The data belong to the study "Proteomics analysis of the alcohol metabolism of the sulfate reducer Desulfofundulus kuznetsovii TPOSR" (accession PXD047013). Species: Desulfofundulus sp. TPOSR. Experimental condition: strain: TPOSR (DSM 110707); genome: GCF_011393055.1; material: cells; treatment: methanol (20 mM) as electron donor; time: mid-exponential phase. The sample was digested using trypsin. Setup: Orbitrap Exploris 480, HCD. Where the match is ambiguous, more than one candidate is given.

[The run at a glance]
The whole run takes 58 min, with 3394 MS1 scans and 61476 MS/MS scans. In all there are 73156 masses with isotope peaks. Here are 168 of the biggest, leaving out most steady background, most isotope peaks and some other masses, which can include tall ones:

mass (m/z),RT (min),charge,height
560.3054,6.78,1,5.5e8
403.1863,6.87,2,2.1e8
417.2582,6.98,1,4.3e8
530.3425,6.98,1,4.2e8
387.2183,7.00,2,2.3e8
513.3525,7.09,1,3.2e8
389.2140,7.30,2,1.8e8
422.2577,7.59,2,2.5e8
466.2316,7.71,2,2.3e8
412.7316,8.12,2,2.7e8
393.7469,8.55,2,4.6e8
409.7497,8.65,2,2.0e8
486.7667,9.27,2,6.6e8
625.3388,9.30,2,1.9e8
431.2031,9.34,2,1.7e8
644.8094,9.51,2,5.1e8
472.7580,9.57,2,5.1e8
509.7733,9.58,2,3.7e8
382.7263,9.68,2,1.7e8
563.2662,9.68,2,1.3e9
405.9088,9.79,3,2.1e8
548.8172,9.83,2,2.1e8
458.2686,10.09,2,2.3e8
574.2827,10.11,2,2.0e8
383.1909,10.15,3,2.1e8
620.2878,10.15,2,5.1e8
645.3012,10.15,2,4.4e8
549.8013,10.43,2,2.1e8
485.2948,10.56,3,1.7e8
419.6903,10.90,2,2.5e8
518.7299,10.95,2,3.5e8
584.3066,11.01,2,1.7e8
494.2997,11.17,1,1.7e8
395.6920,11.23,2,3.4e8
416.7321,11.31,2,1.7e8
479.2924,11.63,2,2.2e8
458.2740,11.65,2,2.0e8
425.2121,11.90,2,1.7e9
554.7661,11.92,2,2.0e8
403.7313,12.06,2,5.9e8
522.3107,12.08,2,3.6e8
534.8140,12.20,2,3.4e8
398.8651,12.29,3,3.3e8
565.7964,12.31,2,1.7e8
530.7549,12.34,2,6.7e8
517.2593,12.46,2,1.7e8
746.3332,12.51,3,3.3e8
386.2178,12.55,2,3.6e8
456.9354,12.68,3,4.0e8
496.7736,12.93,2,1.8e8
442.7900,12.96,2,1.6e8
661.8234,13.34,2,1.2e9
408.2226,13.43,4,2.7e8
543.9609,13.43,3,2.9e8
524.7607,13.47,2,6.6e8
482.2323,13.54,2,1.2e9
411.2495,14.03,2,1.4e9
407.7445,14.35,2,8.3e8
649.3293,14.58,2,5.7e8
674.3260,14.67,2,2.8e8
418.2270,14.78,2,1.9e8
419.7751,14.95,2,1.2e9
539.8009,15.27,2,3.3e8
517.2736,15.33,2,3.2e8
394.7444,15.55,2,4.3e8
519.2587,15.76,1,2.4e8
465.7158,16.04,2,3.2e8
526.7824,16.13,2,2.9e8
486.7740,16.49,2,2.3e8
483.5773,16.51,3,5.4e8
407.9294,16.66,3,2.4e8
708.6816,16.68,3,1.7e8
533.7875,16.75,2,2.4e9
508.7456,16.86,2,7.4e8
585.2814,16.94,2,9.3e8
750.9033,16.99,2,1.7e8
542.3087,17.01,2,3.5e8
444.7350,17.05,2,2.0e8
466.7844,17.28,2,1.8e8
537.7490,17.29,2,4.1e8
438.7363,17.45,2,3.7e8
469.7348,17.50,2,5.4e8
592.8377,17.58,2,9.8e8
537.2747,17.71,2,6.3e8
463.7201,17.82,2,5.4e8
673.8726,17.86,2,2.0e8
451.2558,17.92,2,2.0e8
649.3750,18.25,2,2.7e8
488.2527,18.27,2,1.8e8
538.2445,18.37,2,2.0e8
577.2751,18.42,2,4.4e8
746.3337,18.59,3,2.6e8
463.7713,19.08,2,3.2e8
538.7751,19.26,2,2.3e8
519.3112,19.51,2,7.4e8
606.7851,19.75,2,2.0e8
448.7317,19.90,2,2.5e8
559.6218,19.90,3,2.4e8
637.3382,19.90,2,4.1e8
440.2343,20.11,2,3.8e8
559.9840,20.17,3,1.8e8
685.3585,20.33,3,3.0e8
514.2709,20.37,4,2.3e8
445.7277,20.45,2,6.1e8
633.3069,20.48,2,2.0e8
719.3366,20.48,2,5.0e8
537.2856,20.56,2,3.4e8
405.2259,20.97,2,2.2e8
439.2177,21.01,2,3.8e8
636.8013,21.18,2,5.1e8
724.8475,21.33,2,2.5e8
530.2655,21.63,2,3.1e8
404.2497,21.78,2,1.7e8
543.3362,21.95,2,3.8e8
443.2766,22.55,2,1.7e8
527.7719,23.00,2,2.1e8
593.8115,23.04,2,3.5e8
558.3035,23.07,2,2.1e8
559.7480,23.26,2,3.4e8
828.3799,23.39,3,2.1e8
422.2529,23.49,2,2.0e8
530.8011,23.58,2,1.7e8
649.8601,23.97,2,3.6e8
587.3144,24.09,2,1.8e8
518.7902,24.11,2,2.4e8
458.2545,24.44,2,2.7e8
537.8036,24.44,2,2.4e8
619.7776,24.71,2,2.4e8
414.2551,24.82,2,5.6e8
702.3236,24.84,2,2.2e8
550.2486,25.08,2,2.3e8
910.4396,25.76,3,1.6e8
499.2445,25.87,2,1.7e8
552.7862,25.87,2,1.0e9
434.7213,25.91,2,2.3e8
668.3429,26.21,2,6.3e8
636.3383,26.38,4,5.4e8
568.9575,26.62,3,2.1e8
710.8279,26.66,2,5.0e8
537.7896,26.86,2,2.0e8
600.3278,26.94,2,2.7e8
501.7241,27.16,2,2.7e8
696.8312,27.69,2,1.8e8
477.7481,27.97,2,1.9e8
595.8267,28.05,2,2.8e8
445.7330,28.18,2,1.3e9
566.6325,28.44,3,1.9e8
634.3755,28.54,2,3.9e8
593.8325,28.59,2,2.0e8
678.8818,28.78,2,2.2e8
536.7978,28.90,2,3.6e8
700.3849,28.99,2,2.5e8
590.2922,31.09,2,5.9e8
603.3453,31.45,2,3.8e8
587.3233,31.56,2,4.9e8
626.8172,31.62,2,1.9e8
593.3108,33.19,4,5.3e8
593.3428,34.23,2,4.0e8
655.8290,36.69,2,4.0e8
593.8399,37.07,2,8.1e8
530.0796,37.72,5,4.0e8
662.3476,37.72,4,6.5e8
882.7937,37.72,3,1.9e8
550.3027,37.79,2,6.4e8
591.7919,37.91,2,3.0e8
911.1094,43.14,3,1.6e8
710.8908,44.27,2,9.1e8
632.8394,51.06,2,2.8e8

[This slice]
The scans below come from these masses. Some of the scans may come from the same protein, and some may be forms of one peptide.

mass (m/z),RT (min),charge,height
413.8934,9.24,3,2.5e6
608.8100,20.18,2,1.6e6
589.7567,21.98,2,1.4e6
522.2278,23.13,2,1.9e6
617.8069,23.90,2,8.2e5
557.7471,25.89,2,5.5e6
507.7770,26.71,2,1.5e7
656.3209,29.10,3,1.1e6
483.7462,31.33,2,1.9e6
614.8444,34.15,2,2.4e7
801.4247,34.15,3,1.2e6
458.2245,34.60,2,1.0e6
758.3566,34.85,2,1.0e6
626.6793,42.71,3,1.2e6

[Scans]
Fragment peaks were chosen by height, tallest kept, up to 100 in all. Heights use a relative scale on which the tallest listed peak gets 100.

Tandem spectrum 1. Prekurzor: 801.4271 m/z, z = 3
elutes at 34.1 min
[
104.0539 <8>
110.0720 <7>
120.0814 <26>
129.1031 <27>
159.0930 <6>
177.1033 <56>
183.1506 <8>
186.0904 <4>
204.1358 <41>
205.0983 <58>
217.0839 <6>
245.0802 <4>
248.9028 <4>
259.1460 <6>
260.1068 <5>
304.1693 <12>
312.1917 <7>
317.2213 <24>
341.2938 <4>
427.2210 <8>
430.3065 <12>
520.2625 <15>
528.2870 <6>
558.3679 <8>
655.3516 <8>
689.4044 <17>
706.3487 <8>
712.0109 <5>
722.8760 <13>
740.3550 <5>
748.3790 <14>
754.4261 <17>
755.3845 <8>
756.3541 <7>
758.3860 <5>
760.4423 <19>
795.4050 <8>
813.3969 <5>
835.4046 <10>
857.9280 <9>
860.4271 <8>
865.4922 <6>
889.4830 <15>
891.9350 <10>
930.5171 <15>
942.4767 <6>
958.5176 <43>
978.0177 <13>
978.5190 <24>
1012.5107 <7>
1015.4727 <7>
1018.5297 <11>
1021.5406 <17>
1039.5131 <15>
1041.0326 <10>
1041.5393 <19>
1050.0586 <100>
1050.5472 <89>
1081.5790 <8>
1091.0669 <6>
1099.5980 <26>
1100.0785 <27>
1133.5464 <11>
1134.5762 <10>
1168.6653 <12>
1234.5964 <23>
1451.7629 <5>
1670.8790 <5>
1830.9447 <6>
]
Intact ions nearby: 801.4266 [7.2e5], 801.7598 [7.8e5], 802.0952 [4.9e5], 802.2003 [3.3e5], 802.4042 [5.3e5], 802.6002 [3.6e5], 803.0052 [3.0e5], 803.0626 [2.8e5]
Proposed peptide: GFVGSGSRPIPLTDEEAMQIIGK
Certainty: good, 90%
Marked peaks:
204.1358 → y2+
317.2213 → y3+
430.3065 → y4+
558.3679 → y5+
689.4044 → y6+
760.4423 → y7+
889.4830 → y8+
1018.5297 → y9+
1133.5464 → y10+
1234.5964 → y11+
722.8760 → y13++
978.0177 → y18++
1021.5406 → y19++
1050.0586 → y20++
1099.5980 → y21++
205.0983 → b2+
304.1693 → b3+
748.3790 → b8+
958.5176 → b10+
528.2870 → b11++
1168.6653 → b12+
1100.0785 → b21++
129.1031 → y1-H2O+
1041.0326 → y20-H2O++
1041.5393 → y20-NH3++
813.3969 → b16-NH3++
1091.0669 → b21-H2O++
177.1033 → a2+
930.5171 → a10+
795.4050 → precursor-H2O+++
217.0839 → int. TD
245.0802 → int. DE
260.1068 → int. MQ
312.1917 → int. PLT
427.2210 → int. PLTD
104.0539 → Imm-M
120.0814 → Imm-F
978.5190 → y18++ 13C

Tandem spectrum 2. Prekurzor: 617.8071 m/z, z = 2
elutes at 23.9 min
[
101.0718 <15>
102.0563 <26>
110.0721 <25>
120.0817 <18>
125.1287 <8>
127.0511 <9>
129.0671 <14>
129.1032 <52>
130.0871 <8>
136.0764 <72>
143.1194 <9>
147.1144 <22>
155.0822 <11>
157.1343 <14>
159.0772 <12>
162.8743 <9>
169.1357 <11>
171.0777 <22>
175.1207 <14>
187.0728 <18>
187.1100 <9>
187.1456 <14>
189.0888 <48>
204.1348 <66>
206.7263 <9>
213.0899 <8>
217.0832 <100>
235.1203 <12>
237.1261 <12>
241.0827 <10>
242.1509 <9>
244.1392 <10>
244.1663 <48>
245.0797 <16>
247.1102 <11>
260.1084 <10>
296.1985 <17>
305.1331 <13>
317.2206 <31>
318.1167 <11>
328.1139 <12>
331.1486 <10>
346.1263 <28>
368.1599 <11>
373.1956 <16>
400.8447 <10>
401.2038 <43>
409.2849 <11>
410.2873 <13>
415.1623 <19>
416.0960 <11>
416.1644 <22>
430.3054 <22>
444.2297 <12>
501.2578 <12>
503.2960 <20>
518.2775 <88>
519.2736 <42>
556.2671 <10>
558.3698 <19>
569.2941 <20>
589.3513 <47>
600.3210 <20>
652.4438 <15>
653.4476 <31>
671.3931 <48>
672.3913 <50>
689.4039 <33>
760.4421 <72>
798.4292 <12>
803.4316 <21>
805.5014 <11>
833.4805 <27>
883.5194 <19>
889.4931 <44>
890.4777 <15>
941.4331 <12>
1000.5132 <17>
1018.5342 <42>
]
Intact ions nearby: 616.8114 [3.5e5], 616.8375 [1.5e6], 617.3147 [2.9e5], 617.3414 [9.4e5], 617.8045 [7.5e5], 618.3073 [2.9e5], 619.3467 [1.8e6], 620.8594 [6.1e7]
Relative to scan 1, this peptide measures about 1167.66 Da lighter. Recurring here: that scan's y2+, y3+, y4+, y5+, y6+, y7+, y8+ and y9+.
Proposed peptide: TDEEAMQIIGK
Certainty: firm, 99%
Marked peaks:
147.1144 → y1+
204.1348 → y2+
317.2206 → y3+
430.3054 → y4+
558.3698 → y5+
689.4039 → y6+
760.4421 → y7+
889.4931 → y8+
1018.5342 → y9+
217.0832 → b2+
346.1263 → b3+
129.1032 → y1-H2O+
130.0871 → y1-NH3+
187.1100 → y2-NH3+
672.3913 → y6-NH3+
1000.5132 → y9-H2O+
501.2578 → y9-NH3++
328.1139 → b3-H2O+
189.0888 → a2+
331.1486 → int. AMQ
373.1956 → int. MQI
444.2297 → int. AMQI
101.0718 → Imm-Q
102.0563 → Imm-E

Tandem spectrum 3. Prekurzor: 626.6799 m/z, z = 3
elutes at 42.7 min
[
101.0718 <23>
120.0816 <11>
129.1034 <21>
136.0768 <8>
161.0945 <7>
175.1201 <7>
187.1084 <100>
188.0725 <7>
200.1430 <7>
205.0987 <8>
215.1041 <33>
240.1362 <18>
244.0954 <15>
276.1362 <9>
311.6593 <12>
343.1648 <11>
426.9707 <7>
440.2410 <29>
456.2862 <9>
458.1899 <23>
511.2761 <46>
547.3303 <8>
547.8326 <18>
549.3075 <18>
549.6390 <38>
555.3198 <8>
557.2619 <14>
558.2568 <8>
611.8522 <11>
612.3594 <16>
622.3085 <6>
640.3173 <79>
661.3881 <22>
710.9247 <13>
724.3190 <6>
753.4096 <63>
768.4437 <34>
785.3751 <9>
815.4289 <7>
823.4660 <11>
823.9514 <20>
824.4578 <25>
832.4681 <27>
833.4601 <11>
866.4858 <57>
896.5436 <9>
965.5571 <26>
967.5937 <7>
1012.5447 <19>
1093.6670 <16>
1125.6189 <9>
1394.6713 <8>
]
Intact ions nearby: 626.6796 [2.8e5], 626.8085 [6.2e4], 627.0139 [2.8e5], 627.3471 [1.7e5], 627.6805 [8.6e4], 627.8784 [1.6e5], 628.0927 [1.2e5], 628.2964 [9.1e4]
Proposed peptide: DVQDVVEKVLIEAGHAR
Certainty: firm, 99%
Marked peaks:
175.1201 → y1+
440.2410 → y4+
511.2761 → y5+
640.3173 → y6+
753.4096 → y7+
866.4858 → y8+
965.5571 → y9+
1093.6670 → y10+
547.3303 → y10++
611.8522 → y11++
661.3881 → y12++
710.9247 → y13++
768.4437 → y14++
832.4681 → y15++
215.1041 → b2+
343.1648 → b3+
458.1899 → b4+
557.2619 → b5+
785.3751 → b7+
1012.5447 → b9+
1125.6189 → b10+
622.3085 → y6-H2O+
311.6593 → y6-H2O++
823.4660 → y15-H2O++
823.9514 → y15-NH3++
187.1084 → a2+
244.0954 → int. QD
456.2862 → int. VVEK
101.0718 → Imm-Q
612.3594 → y11++ 13C
824.4578 → y15-NH3++ 13C

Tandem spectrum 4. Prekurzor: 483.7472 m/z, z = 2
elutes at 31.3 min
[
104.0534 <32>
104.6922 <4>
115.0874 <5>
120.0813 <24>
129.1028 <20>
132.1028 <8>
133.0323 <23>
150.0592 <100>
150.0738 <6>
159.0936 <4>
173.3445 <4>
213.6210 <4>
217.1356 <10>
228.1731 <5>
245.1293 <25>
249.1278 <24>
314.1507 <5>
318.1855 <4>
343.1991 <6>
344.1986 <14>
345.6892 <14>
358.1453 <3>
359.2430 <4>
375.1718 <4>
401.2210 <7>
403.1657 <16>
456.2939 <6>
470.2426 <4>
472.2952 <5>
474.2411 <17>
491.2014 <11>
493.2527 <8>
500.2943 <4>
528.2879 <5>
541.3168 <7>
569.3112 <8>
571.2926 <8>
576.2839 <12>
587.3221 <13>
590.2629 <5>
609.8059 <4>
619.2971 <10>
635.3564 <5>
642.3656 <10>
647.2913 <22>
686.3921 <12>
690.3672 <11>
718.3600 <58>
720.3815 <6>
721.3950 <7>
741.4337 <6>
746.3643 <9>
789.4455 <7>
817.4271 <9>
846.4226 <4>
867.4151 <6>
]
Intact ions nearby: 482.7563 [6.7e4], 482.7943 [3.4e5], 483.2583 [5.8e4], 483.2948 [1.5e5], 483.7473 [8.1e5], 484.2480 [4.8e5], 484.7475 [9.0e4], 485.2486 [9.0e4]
Proposed peptide: VKDMPFVM
Certainty: firm, 99%
Marked peaks:
150.0592 → y1+
249.1278 → y2+
493.2527 → y4+
867.4151 → y7+
228.1731 → b2+
343.1991 → b3+
474.2411 → b4+
571.2926 → b5+
718.3600 → b6+
817.4271 → b7+
690.3672 → a6+
217.1356 → int. PF-CO
245.1293 → int. PF
344.1986 → int. PFV
375.1718 → int. KDM
491.2014 → int. DMPF
104.0534 → Imm-M
120.0813 → Imm-F

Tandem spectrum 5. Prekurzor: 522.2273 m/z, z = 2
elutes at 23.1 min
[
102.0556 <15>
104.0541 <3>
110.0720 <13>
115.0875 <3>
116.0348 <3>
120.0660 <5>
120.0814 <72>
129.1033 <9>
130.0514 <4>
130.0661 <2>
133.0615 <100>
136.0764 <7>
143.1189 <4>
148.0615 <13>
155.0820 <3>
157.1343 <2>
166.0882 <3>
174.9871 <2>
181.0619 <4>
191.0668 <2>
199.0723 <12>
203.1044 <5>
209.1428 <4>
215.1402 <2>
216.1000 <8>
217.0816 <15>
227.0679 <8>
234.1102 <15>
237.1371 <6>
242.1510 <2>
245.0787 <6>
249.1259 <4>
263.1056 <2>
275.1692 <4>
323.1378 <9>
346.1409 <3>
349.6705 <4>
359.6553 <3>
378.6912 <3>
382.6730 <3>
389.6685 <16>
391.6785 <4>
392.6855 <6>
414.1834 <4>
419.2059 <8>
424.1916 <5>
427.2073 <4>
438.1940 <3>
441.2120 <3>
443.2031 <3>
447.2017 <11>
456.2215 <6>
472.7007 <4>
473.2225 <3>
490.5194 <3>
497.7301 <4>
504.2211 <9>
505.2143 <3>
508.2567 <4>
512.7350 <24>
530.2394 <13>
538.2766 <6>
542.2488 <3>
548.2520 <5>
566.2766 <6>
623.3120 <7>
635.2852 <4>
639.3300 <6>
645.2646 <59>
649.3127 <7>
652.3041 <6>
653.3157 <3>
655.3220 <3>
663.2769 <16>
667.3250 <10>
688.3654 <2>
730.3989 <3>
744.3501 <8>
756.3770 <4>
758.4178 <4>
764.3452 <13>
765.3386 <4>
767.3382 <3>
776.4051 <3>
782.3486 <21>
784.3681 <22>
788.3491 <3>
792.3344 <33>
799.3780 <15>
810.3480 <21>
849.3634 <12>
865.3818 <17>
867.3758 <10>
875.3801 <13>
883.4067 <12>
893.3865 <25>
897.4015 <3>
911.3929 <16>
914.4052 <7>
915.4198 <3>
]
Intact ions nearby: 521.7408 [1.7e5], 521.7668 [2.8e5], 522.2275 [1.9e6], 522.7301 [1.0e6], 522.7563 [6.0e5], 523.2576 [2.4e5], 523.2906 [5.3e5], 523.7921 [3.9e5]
Proposed peptide: EDFRDFTN
Certainty: firm, 99%
Marked peaks:
133.0615 → y1+
234.1102 → y2+
652.3041 → y5+
799.3780 → y6+
914.4052 → y7+
245.0787 → b2+
548.2520 → b4+
663.2769 → b5+
810.3480 → b6+
911.3929 → b7+
116.0348 → y1-NH3+
216.1000 → y2-H2O+
635.2852 → y5-NH3+
782.3486 → y6-NH3+
391.6785 → y6-NH3++
227.0679 → b2-H2O+
530.2394 → b4-H2O+
645.2646 → b5-H2O+
323.1378 → b5-H2O++
792.3344 → b6-H2O+
893.3865 → b7-H2O+
102.0556 → a1+
217.0816 → a2+
249.1259 → int. FT
263.1056 → int. DF
419.2059 → int. DFR
566.2766 → int. FRDF
120.0814 → Imm-F

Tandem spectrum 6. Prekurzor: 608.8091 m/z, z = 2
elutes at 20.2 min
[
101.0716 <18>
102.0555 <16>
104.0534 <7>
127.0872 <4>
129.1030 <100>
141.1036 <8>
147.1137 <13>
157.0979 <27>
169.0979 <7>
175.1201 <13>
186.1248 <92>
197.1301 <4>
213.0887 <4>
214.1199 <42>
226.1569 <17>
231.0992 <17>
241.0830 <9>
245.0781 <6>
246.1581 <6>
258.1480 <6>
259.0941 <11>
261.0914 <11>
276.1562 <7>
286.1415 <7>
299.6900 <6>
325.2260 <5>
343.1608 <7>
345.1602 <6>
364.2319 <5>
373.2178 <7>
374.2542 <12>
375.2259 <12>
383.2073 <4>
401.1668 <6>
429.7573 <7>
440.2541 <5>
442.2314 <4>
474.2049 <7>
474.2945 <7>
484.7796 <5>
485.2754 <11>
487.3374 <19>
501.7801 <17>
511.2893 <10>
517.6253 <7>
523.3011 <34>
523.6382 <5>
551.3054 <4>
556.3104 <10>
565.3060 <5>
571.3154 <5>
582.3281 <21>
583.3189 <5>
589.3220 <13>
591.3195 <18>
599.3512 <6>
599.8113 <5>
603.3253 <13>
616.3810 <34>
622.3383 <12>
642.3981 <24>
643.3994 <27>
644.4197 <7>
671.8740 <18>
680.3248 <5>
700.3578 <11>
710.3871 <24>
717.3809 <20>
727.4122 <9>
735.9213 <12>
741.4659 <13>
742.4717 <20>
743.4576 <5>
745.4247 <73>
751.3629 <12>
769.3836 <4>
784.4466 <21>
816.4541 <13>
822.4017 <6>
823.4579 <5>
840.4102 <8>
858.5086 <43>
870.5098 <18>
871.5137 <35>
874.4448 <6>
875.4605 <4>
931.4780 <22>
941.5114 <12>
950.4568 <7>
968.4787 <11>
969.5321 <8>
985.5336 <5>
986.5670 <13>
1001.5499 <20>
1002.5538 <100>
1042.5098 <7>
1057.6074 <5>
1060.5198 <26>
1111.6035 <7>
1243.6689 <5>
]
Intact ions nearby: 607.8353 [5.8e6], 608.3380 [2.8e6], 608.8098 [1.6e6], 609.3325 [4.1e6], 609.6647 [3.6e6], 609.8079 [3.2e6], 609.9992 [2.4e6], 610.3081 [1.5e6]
Proposed peptide: GVEDVQDVVEK
Certainty: firm, 99%
Marked peaks:
147.1137 → y1+
276.1562 → y2+
375.2259 → y3+
474.2945 → y4+
589.3220 → y5+
717.3809 → y6+
816.4541 → y7+
931.4780 → y8+
1060.5198 → y9+
157.0979 → b2+
286.1415 → b3+
401.1668 → b4+
571.3154 → y5-H2O+
700.3578 → y6-NH3+
1042.5098 → y9-H2O+
129.1030 → a2+
258.1480 → a3+
343.1608 → int. DVQ
442.2314 → int. VQDV
101.0716 → Imm-Q
102.0555 → Imm-E

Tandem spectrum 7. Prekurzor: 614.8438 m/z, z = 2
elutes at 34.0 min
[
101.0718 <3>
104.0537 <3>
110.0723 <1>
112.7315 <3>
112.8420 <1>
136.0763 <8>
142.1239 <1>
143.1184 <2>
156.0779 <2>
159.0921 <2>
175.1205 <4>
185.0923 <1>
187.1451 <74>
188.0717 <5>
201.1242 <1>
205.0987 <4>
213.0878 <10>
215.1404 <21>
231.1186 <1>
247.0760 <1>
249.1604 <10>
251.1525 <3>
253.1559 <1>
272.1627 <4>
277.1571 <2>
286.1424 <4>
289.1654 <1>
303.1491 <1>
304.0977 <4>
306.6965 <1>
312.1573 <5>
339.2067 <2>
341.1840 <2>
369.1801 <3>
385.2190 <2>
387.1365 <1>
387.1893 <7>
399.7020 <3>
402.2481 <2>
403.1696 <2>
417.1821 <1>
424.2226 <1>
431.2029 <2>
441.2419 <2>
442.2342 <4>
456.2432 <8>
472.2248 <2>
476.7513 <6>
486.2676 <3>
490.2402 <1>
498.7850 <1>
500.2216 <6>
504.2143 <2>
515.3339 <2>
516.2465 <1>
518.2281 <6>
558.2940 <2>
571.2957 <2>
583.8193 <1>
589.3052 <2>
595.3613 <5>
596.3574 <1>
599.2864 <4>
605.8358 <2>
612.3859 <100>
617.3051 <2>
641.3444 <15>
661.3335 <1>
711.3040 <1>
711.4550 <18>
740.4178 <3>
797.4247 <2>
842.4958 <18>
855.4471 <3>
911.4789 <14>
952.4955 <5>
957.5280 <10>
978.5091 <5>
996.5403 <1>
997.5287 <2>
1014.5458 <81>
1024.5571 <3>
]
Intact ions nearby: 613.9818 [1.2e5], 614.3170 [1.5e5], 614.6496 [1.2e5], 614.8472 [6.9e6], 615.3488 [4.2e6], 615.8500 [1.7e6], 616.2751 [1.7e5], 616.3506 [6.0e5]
Proposed peptide: TLGDMVPILNR
Certainty: firm, 99%
Marked peaks:
175.1205 → y1+
289.1654 → y2+
402.2481 → y3+
515.3339 → y4+
612.3859 → y5+
306.6965 → y5++
711.4550 → y6+
842.4958 → y7+
957.5280 → y8+
1014.5458 → y9+
215.1404 → b2+
272.1627 → b3+
387.1893 → b4+
518.2281 → b5+
617.3051 → b6+
385.2190 → y3-NH3+
595.3613 → y5-NH3+
996.5403 → y9-H2O+
369.1801 → b4-H2O+
500.2216 → b5-H2O+
599.2864 → b6-H2O+
187.1451 → a2+
589.3052 → a6+
605.8358 → precursor-H2O++
231.1186 → int. MV
247.0760 → int. DM
286.1424 → int. LGD
304.0977 → int. GDM
403.1696 → int. GDMV
417.1821 → int. LGDM
104.0537 → Imm-M

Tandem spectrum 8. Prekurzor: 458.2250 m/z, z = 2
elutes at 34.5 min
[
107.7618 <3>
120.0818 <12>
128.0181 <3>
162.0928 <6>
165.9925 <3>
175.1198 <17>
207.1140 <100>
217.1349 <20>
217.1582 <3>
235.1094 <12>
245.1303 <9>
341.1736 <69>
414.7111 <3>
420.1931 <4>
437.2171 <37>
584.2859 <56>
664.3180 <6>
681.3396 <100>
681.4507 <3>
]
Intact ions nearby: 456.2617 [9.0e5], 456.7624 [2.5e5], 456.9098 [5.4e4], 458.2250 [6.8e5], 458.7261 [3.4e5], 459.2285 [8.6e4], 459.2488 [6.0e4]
Proposed peptide: SFPFFDR
Certainty: firm, 99%
Marked peaks:
175.1198 → y1+
437.2171 → y3+
584.2859 → y4+
681.3396 → y5+
341.1736 → y5++
414.7111 → y6++
235.1094 → b2+
420.1931 → y3-NH3+
664.3180 → y5-NH3+
207.1140 → a2+
217.1349 → int. FP-CO
245.1303 → int. FP
120.0818 → Imm-F

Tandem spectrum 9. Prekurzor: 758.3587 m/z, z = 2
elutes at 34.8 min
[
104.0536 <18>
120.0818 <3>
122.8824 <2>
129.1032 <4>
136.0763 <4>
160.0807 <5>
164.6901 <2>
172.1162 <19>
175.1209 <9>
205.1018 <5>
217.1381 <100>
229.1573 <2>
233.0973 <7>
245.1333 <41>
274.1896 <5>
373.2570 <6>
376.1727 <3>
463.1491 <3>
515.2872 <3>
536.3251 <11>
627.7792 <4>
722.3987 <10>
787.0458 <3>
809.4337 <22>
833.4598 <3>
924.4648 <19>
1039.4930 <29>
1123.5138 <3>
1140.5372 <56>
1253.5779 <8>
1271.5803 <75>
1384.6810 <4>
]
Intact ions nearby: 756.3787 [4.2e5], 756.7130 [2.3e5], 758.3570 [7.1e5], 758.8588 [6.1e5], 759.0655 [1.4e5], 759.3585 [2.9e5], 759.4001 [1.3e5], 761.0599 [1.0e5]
Proposed peptide: MIMTDDSWYVVR
Certainty: firm, 99%
Marked peaks:
175.1209 → y1+
274.1896 → y2+
373.2570 → y3+
536.3251 → y4+
722.3987 → y5+
809.4337 → y6+
924.4648 → y7+
1039.4930 → y8+
1140.5372 → y9+
1271.5803 → y10+
1384.6810 → y11+
245.1333 → b2+
376.1727 → b3+
1123.5138 → y9-NH3+
1253.5779 → y10-H2O+
627.7792 → y10-NH3++
217.1381 → a2+
205.1018 → int. MT-CO
233.0973 → int. MT
463.1491 → int. MTDD
104.0536 → Imm-M
136.0763 → Imm-Y

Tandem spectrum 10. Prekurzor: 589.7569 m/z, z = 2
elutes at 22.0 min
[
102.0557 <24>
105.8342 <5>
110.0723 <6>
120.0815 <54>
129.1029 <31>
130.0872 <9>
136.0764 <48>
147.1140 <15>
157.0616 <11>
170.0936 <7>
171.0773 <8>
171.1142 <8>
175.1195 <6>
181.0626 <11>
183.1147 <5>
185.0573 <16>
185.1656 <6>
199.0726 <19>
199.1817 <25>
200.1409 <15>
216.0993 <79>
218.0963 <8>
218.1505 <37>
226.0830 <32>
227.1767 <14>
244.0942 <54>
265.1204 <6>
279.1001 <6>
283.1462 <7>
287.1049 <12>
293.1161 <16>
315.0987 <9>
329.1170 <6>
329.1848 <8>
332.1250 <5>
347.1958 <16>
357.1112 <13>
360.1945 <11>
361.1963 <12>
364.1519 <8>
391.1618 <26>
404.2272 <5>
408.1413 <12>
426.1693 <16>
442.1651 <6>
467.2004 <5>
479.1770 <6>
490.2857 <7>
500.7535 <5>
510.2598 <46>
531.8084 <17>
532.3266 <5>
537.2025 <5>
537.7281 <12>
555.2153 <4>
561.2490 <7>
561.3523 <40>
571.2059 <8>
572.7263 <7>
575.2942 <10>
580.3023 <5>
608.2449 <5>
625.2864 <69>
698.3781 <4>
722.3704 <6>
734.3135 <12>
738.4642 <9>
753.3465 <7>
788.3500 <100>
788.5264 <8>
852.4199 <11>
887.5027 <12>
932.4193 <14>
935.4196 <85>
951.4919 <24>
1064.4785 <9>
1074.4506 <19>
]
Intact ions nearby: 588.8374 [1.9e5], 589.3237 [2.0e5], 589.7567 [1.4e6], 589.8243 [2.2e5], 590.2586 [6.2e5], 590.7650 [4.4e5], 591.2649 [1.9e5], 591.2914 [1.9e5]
Proposed peptide: NEFYDYEAK
Certainty: firm, 99%
Marked peaks:
147.1140 → y1+
218.1505 → y2+
347.1958 → y3+
510.2598 → y4+
625.2864 → y5+
788.3500 → y6+
935.4196 → y7+
244.0942 → b2+
391.1618 → b3+
129.1029 → y1-H2O+
130.0872 → y1-NH3+
200.1409 → y2-H2O+
329.1848 → y3-H2O+
226.0830 → b2-H2O+
537.2025 → b4-NH3+
216.0993 → a2+
265.1204 → int. YE-CO
279.1001 → int. YD
293.1161 → int. YE
364.1519 → int. YEA
408.1413 → int. DYE
426.1693 → int. FYD
442.1651 → int. YDY
479.1770 → int. DYEA
555.2153 → int. EFYD
571.2059 → int. YDYE
102.0557 → Imm-E
120.0815 → Imm-F
136.0764 → Imm-Y

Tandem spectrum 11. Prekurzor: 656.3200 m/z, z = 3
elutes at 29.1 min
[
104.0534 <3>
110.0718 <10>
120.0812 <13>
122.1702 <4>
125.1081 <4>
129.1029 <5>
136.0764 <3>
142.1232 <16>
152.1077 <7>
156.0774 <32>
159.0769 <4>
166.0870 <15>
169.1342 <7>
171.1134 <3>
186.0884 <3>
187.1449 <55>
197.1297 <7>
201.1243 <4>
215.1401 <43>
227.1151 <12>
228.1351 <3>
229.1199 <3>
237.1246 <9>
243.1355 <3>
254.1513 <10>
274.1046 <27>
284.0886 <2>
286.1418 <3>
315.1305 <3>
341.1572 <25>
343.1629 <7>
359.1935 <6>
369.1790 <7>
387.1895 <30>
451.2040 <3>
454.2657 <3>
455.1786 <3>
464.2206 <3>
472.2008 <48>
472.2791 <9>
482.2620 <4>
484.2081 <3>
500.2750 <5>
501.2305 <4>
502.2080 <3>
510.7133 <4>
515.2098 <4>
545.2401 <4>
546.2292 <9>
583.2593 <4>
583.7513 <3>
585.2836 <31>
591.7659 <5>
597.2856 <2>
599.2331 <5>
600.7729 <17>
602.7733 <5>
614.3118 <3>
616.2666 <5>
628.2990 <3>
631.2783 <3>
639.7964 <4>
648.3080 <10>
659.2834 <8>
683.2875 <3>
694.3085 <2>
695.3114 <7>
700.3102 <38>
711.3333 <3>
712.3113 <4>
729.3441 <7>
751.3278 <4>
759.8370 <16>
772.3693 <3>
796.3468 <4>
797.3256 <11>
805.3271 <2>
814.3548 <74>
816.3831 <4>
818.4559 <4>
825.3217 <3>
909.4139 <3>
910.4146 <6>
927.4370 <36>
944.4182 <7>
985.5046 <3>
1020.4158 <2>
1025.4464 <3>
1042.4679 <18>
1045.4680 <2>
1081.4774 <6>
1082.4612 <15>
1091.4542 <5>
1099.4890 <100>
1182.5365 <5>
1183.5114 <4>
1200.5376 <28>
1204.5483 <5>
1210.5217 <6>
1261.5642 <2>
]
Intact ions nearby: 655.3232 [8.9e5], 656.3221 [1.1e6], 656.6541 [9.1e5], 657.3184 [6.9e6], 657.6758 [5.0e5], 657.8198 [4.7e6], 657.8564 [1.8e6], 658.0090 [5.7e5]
Proposed peptide: HHGQSEESQALGQEIVAF
Certainty: tentative, 45%
Also possible: HHGQSEESQAIGQEIVAF - tentative, 45%
Marked peaks under the best match:
166.0870 → y1+
237.1246 → y2+
805.3271 → b7+
1020.4158 → b9+
510.7133 → b9++
1091.4542 → b10+
546.2292 → b10++
1204.5483 → b11+
602.7733 → b11++
1261.5642 → b12+
631.2783 → b12++
695.3114 → b13++
759.8370 → b14++
816.3831 → b15++
751.3278 → b14-NH3++
110.0718 → Imm-H
120.0812 → Imm-F

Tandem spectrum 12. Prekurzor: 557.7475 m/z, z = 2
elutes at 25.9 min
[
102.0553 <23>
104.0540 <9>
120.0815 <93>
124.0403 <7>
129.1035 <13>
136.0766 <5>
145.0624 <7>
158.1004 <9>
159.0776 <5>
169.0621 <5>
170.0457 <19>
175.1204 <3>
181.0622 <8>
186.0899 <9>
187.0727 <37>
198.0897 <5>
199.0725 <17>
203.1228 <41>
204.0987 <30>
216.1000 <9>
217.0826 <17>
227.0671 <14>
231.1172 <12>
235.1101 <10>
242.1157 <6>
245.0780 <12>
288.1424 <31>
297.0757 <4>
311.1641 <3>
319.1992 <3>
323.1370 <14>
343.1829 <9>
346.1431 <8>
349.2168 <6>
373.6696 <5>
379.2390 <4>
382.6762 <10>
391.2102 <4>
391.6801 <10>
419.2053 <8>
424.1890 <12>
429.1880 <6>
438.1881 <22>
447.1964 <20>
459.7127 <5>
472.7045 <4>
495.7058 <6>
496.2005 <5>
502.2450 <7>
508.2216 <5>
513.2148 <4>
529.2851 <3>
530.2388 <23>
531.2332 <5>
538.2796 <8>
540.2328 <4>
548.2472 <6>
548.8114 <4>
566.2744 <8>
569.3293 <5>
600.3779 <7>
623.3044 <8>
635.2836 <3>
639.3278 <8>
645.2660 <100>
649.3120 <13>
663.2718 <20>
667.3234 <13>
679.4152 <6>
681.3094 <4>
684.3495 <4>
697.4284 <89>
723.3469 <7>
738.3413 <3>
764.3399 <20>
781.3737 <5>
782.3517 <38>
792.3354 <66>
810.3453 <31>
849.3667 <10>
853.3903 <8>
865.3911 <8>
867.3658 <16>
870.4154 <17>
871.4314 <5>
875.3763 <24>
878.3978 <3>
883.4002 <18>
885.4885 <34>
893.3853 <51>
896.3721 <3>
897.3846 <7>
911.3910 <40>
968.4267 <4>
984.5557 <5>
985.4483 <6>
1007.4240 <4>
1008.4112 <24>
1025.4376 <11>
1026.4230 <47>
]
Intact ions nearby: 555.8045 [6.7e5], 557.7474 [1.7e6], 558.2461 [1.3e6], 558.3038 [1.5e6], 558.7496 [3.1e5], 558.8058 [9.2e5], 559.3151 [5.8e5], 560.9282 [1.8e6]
Compared with scan 5, this peptide measures about 71.04 Da heavier. The peaks in common include scan 5's b2+, b4+, b5+, b6+ and b7+. Moved by the same mass: that scan's y1+ to 204.0987 (y2+ here), y5+ to 723.3469 (y6+ here), y6+ to 870.4154 (y7+ here), y7+ to 985.4483 (y8+ here).
Proposed peptide: EDFRDFTNA
Certainty: firm, 99%
Marked peaks:
204.0987 → y2+
723.3469 → y6+
870.4154 → y7+
985.4483 → y8+
245.0780 → b2+
548.2472 → b4+
663.2718 → b5+
810.3453 → b6+
911.3910 → b7+
1025.4376 → b8+
513.2148 → b8++
186.0899 → y2-H2O+
187.0727 → y2-NH3+
853.3903 → y7-NH3+
968.4267 → y8-NH3+
227.0671 → b2-H2O+
530.2388 → b4-H2O+
645.2660 → b5-H2O+
323.1370 → b5-H2O++
792.3354 → b6-H2O+
893.3853 → b7-H2O+
447.1964 → b7-H2O++
1007.4240 → b8-H2O+
1008.4112 → b8-NH3+
102.0553 → a1+
217.0826 → a2+
635.2836 → a5+
782.3517 → a6+
883.4002 → a7+
198.0897 → int. TN-H2O
216.1000 → int. TN
419.2053 → int. DFR
566.2744 → int. FRDF
120.0815 → Imm-F

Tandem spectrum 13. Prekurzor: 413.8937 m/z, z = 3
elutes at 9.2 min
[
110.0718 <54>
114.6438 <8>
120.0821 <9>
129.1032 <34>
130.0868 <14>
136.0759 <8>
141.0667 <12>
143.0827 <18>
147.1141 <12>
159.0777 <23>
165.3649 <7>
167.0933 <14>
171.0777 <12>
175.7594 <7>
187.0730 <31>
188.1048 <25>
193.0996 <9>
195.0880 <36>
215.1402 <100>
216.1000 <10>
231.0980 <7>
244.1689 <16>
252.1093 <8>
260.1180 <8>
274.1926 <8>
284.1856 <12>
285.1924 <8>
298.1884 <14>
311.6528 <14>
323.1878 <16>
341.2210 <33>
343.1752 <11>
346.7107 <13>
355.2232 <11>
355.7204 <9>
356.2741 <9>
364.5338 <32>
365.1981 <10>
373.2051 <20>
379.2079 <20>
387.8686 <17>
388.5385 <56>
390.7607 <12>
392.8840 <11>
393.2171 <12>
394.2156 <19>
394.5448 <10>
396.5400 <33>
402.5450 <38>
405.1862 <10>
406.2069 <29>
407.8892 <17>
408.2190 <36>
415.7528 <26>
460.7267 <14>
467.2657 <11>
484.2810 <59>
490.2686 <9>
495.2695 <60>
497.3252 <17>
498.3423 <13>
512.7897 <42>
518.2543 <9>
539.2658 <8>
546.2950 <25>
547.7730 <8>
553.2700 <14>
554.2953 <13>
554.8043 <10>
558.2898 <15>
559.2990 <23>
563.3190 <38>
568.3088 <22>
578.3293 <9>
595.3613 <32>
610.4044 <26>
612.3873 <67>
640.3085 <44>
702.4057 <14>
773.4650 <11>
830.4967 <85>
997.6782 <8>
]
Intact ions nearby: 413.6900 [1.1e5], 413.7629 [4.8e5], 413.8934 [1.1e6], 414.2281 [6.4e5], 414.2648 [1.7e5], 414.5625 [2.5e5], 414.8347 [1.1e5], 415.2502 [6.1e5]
Proposed peptide: NTGHGYIRPPK
Certainty: firm, 99%
Marked peaks:
147.1141 → y1+
244.1689 → y2+
341.2210 → y3+
497.3252 → y4+
610.4044 → y5+
773.4650 → y6+
830.4967 → y7+
415.7528 → y7++
484.2810 → y8++
323.1878 → y8+++
512.7897 → y9++
563.3190 → y10++
216.1000 → b2+
129.1032 → y1-H2O+
130.0868 → y1-NH3+
554.8043 → y10-NH3++
188.1048 → a2+
407.8892 → precursor-H2O+++
408.2190 → precursor-NH3+++
252.1093 → int. GHG
110.0718 → Imm-H
136.0759 → Imm-Y

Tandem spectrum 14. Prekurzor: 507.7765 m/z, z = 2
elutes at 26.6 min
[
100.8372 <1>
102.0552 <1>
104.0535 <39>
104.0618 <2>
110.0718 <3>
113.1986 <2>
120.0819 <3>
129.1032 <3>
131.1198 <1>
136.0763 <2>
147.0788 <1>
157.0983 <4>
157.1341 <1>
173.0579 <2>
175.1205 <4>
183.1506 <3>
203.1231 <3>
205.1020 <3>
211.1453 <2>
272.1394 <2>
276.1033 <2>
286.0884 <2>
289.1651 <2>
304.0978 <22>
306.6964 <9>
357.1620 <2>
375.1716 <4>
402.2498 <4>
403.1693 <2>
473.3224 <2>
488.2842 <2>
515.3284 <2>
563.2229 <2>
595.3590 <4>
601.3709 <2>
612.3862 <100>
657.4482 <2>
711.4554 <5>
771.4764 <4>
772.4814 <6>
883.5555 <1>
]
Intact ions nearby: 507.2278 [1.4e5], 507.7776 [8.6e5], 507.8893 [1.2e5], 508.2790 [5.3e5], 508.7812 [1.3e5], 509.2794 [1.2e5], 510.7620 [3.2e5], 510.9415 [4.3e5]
Against scan 7, the neutral mass is about 214.13 Da lighter. Recurring here: scan 7's y1+, y2+, y3+, y4+, y5+, y5++ and y6+. Moved by the same mass: scan 7's b4+ to 173.0579 (b2+ here), b5+ to 304.0978 (b3+ here), b6+ to 403.1693 (b4+ here).
Proposed peptide: GDMVPILNR
Certainty: firm, 99%
Marked peaks:
175.1205 → y1+
289.1651 → y2+
402.2498 → y3+
515.3284 → y4+
612.3862 → y5+
306.6964 → y5++
711.4554 → y6+
173.0579 → b2+
304.0978 → b3+
403.1693 → b4+
272.1394 → y2-NH3+
595.3590 → y5-NH3+
286.0884 → b3-H2O+
276.1033 → a3+
375.1716 → a4+
183.1506 → int. PI-CO
211.1453 → int. PI
104.0535 → Imm-M

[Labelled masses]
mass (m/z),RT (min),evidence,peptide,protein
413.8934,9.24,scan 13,NTGHGYIRPPK,Ribonucleoside-triphosphate reductase class III catalytic subunit (A0A1M6CET6)
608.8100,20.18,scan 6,GVEDVQDVVEK,Ribonucleoside-triphosphate reductase class III catalytic subunit (A0A1M6CET6)
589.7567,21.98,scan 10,NEFYDYEAK,ddl
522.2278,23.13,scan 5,EDFRDFTN,Acetyl-CoA synthase (A0A1M6DNG1)
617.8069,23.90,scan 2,TDEEAMQIIGK,nusG
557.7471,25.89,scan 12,EDFRDFTNA,Acetyl-CoA synthase (A0A1M6DNG1)
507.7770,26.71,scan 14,GDMVPILNR,Acetyl-CoA synthase (A0A1M6DNG1)
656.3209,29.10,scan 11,HHGQSEESQALGQEIVAF (I or L uncertain),Ribonucleoside-triphosphate reductase class III catalytic subunit (A0A1M6CET6)
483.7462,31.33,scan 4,VKDMPFVM,Ribonucleoside-triphosphate reductase class III catalytic subunit (A0A1M6CET6)
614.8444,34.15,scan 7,TLGDMVPILNR,Acetyl-CoA synthase (A0A1M6DNG1)
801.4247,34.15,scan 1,GFVGSGSRPIPLTDEEAMQIIGK,nusG
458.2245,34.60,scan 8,SFPFFDR,Ribonucleoside-triphosphate reductase class III catalytic subunit (A0A1M6CET6)
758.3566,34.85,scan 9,MIMTDDSWYVVR,nusG
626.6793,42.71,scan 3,DVQDVVEKVLIEAGHAR,Ribonucleoside-triphosphate reductase class III catalytic subunit (A0A1M6CET6)

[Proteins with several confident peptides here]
- Scans 1, 2 and 9: 3 peptides of Transcription termination/antitermination protein NusG (nusG, A0A1M6LZQ8, Desulfofundulus thermosubterraneus). These scans cover residues 73-84 and 91-113 of its 178 residues.
- Scans 3, 4, 6, 8, 11 and 13: 6 peptides of Ribonucleoside-triphosphate reductase class III catalytic subunit (SAMN02745219_00654, A0A1M6CET6, Desulfofundulus thermosubterraneus). These scans cover residues 60-79, 185-195, 220-226, 426-433 and 477-494 of its 672 residues.
- Scans 5, 7, 12 and 14: 4 peptides of Acetyl-CoA synthase (SAMN02745219_00984, A0A1M6DNG1, Desulfofundulus thermosubterraneus). These scans cover residues 78-88 and 95-103 of its 145 residues.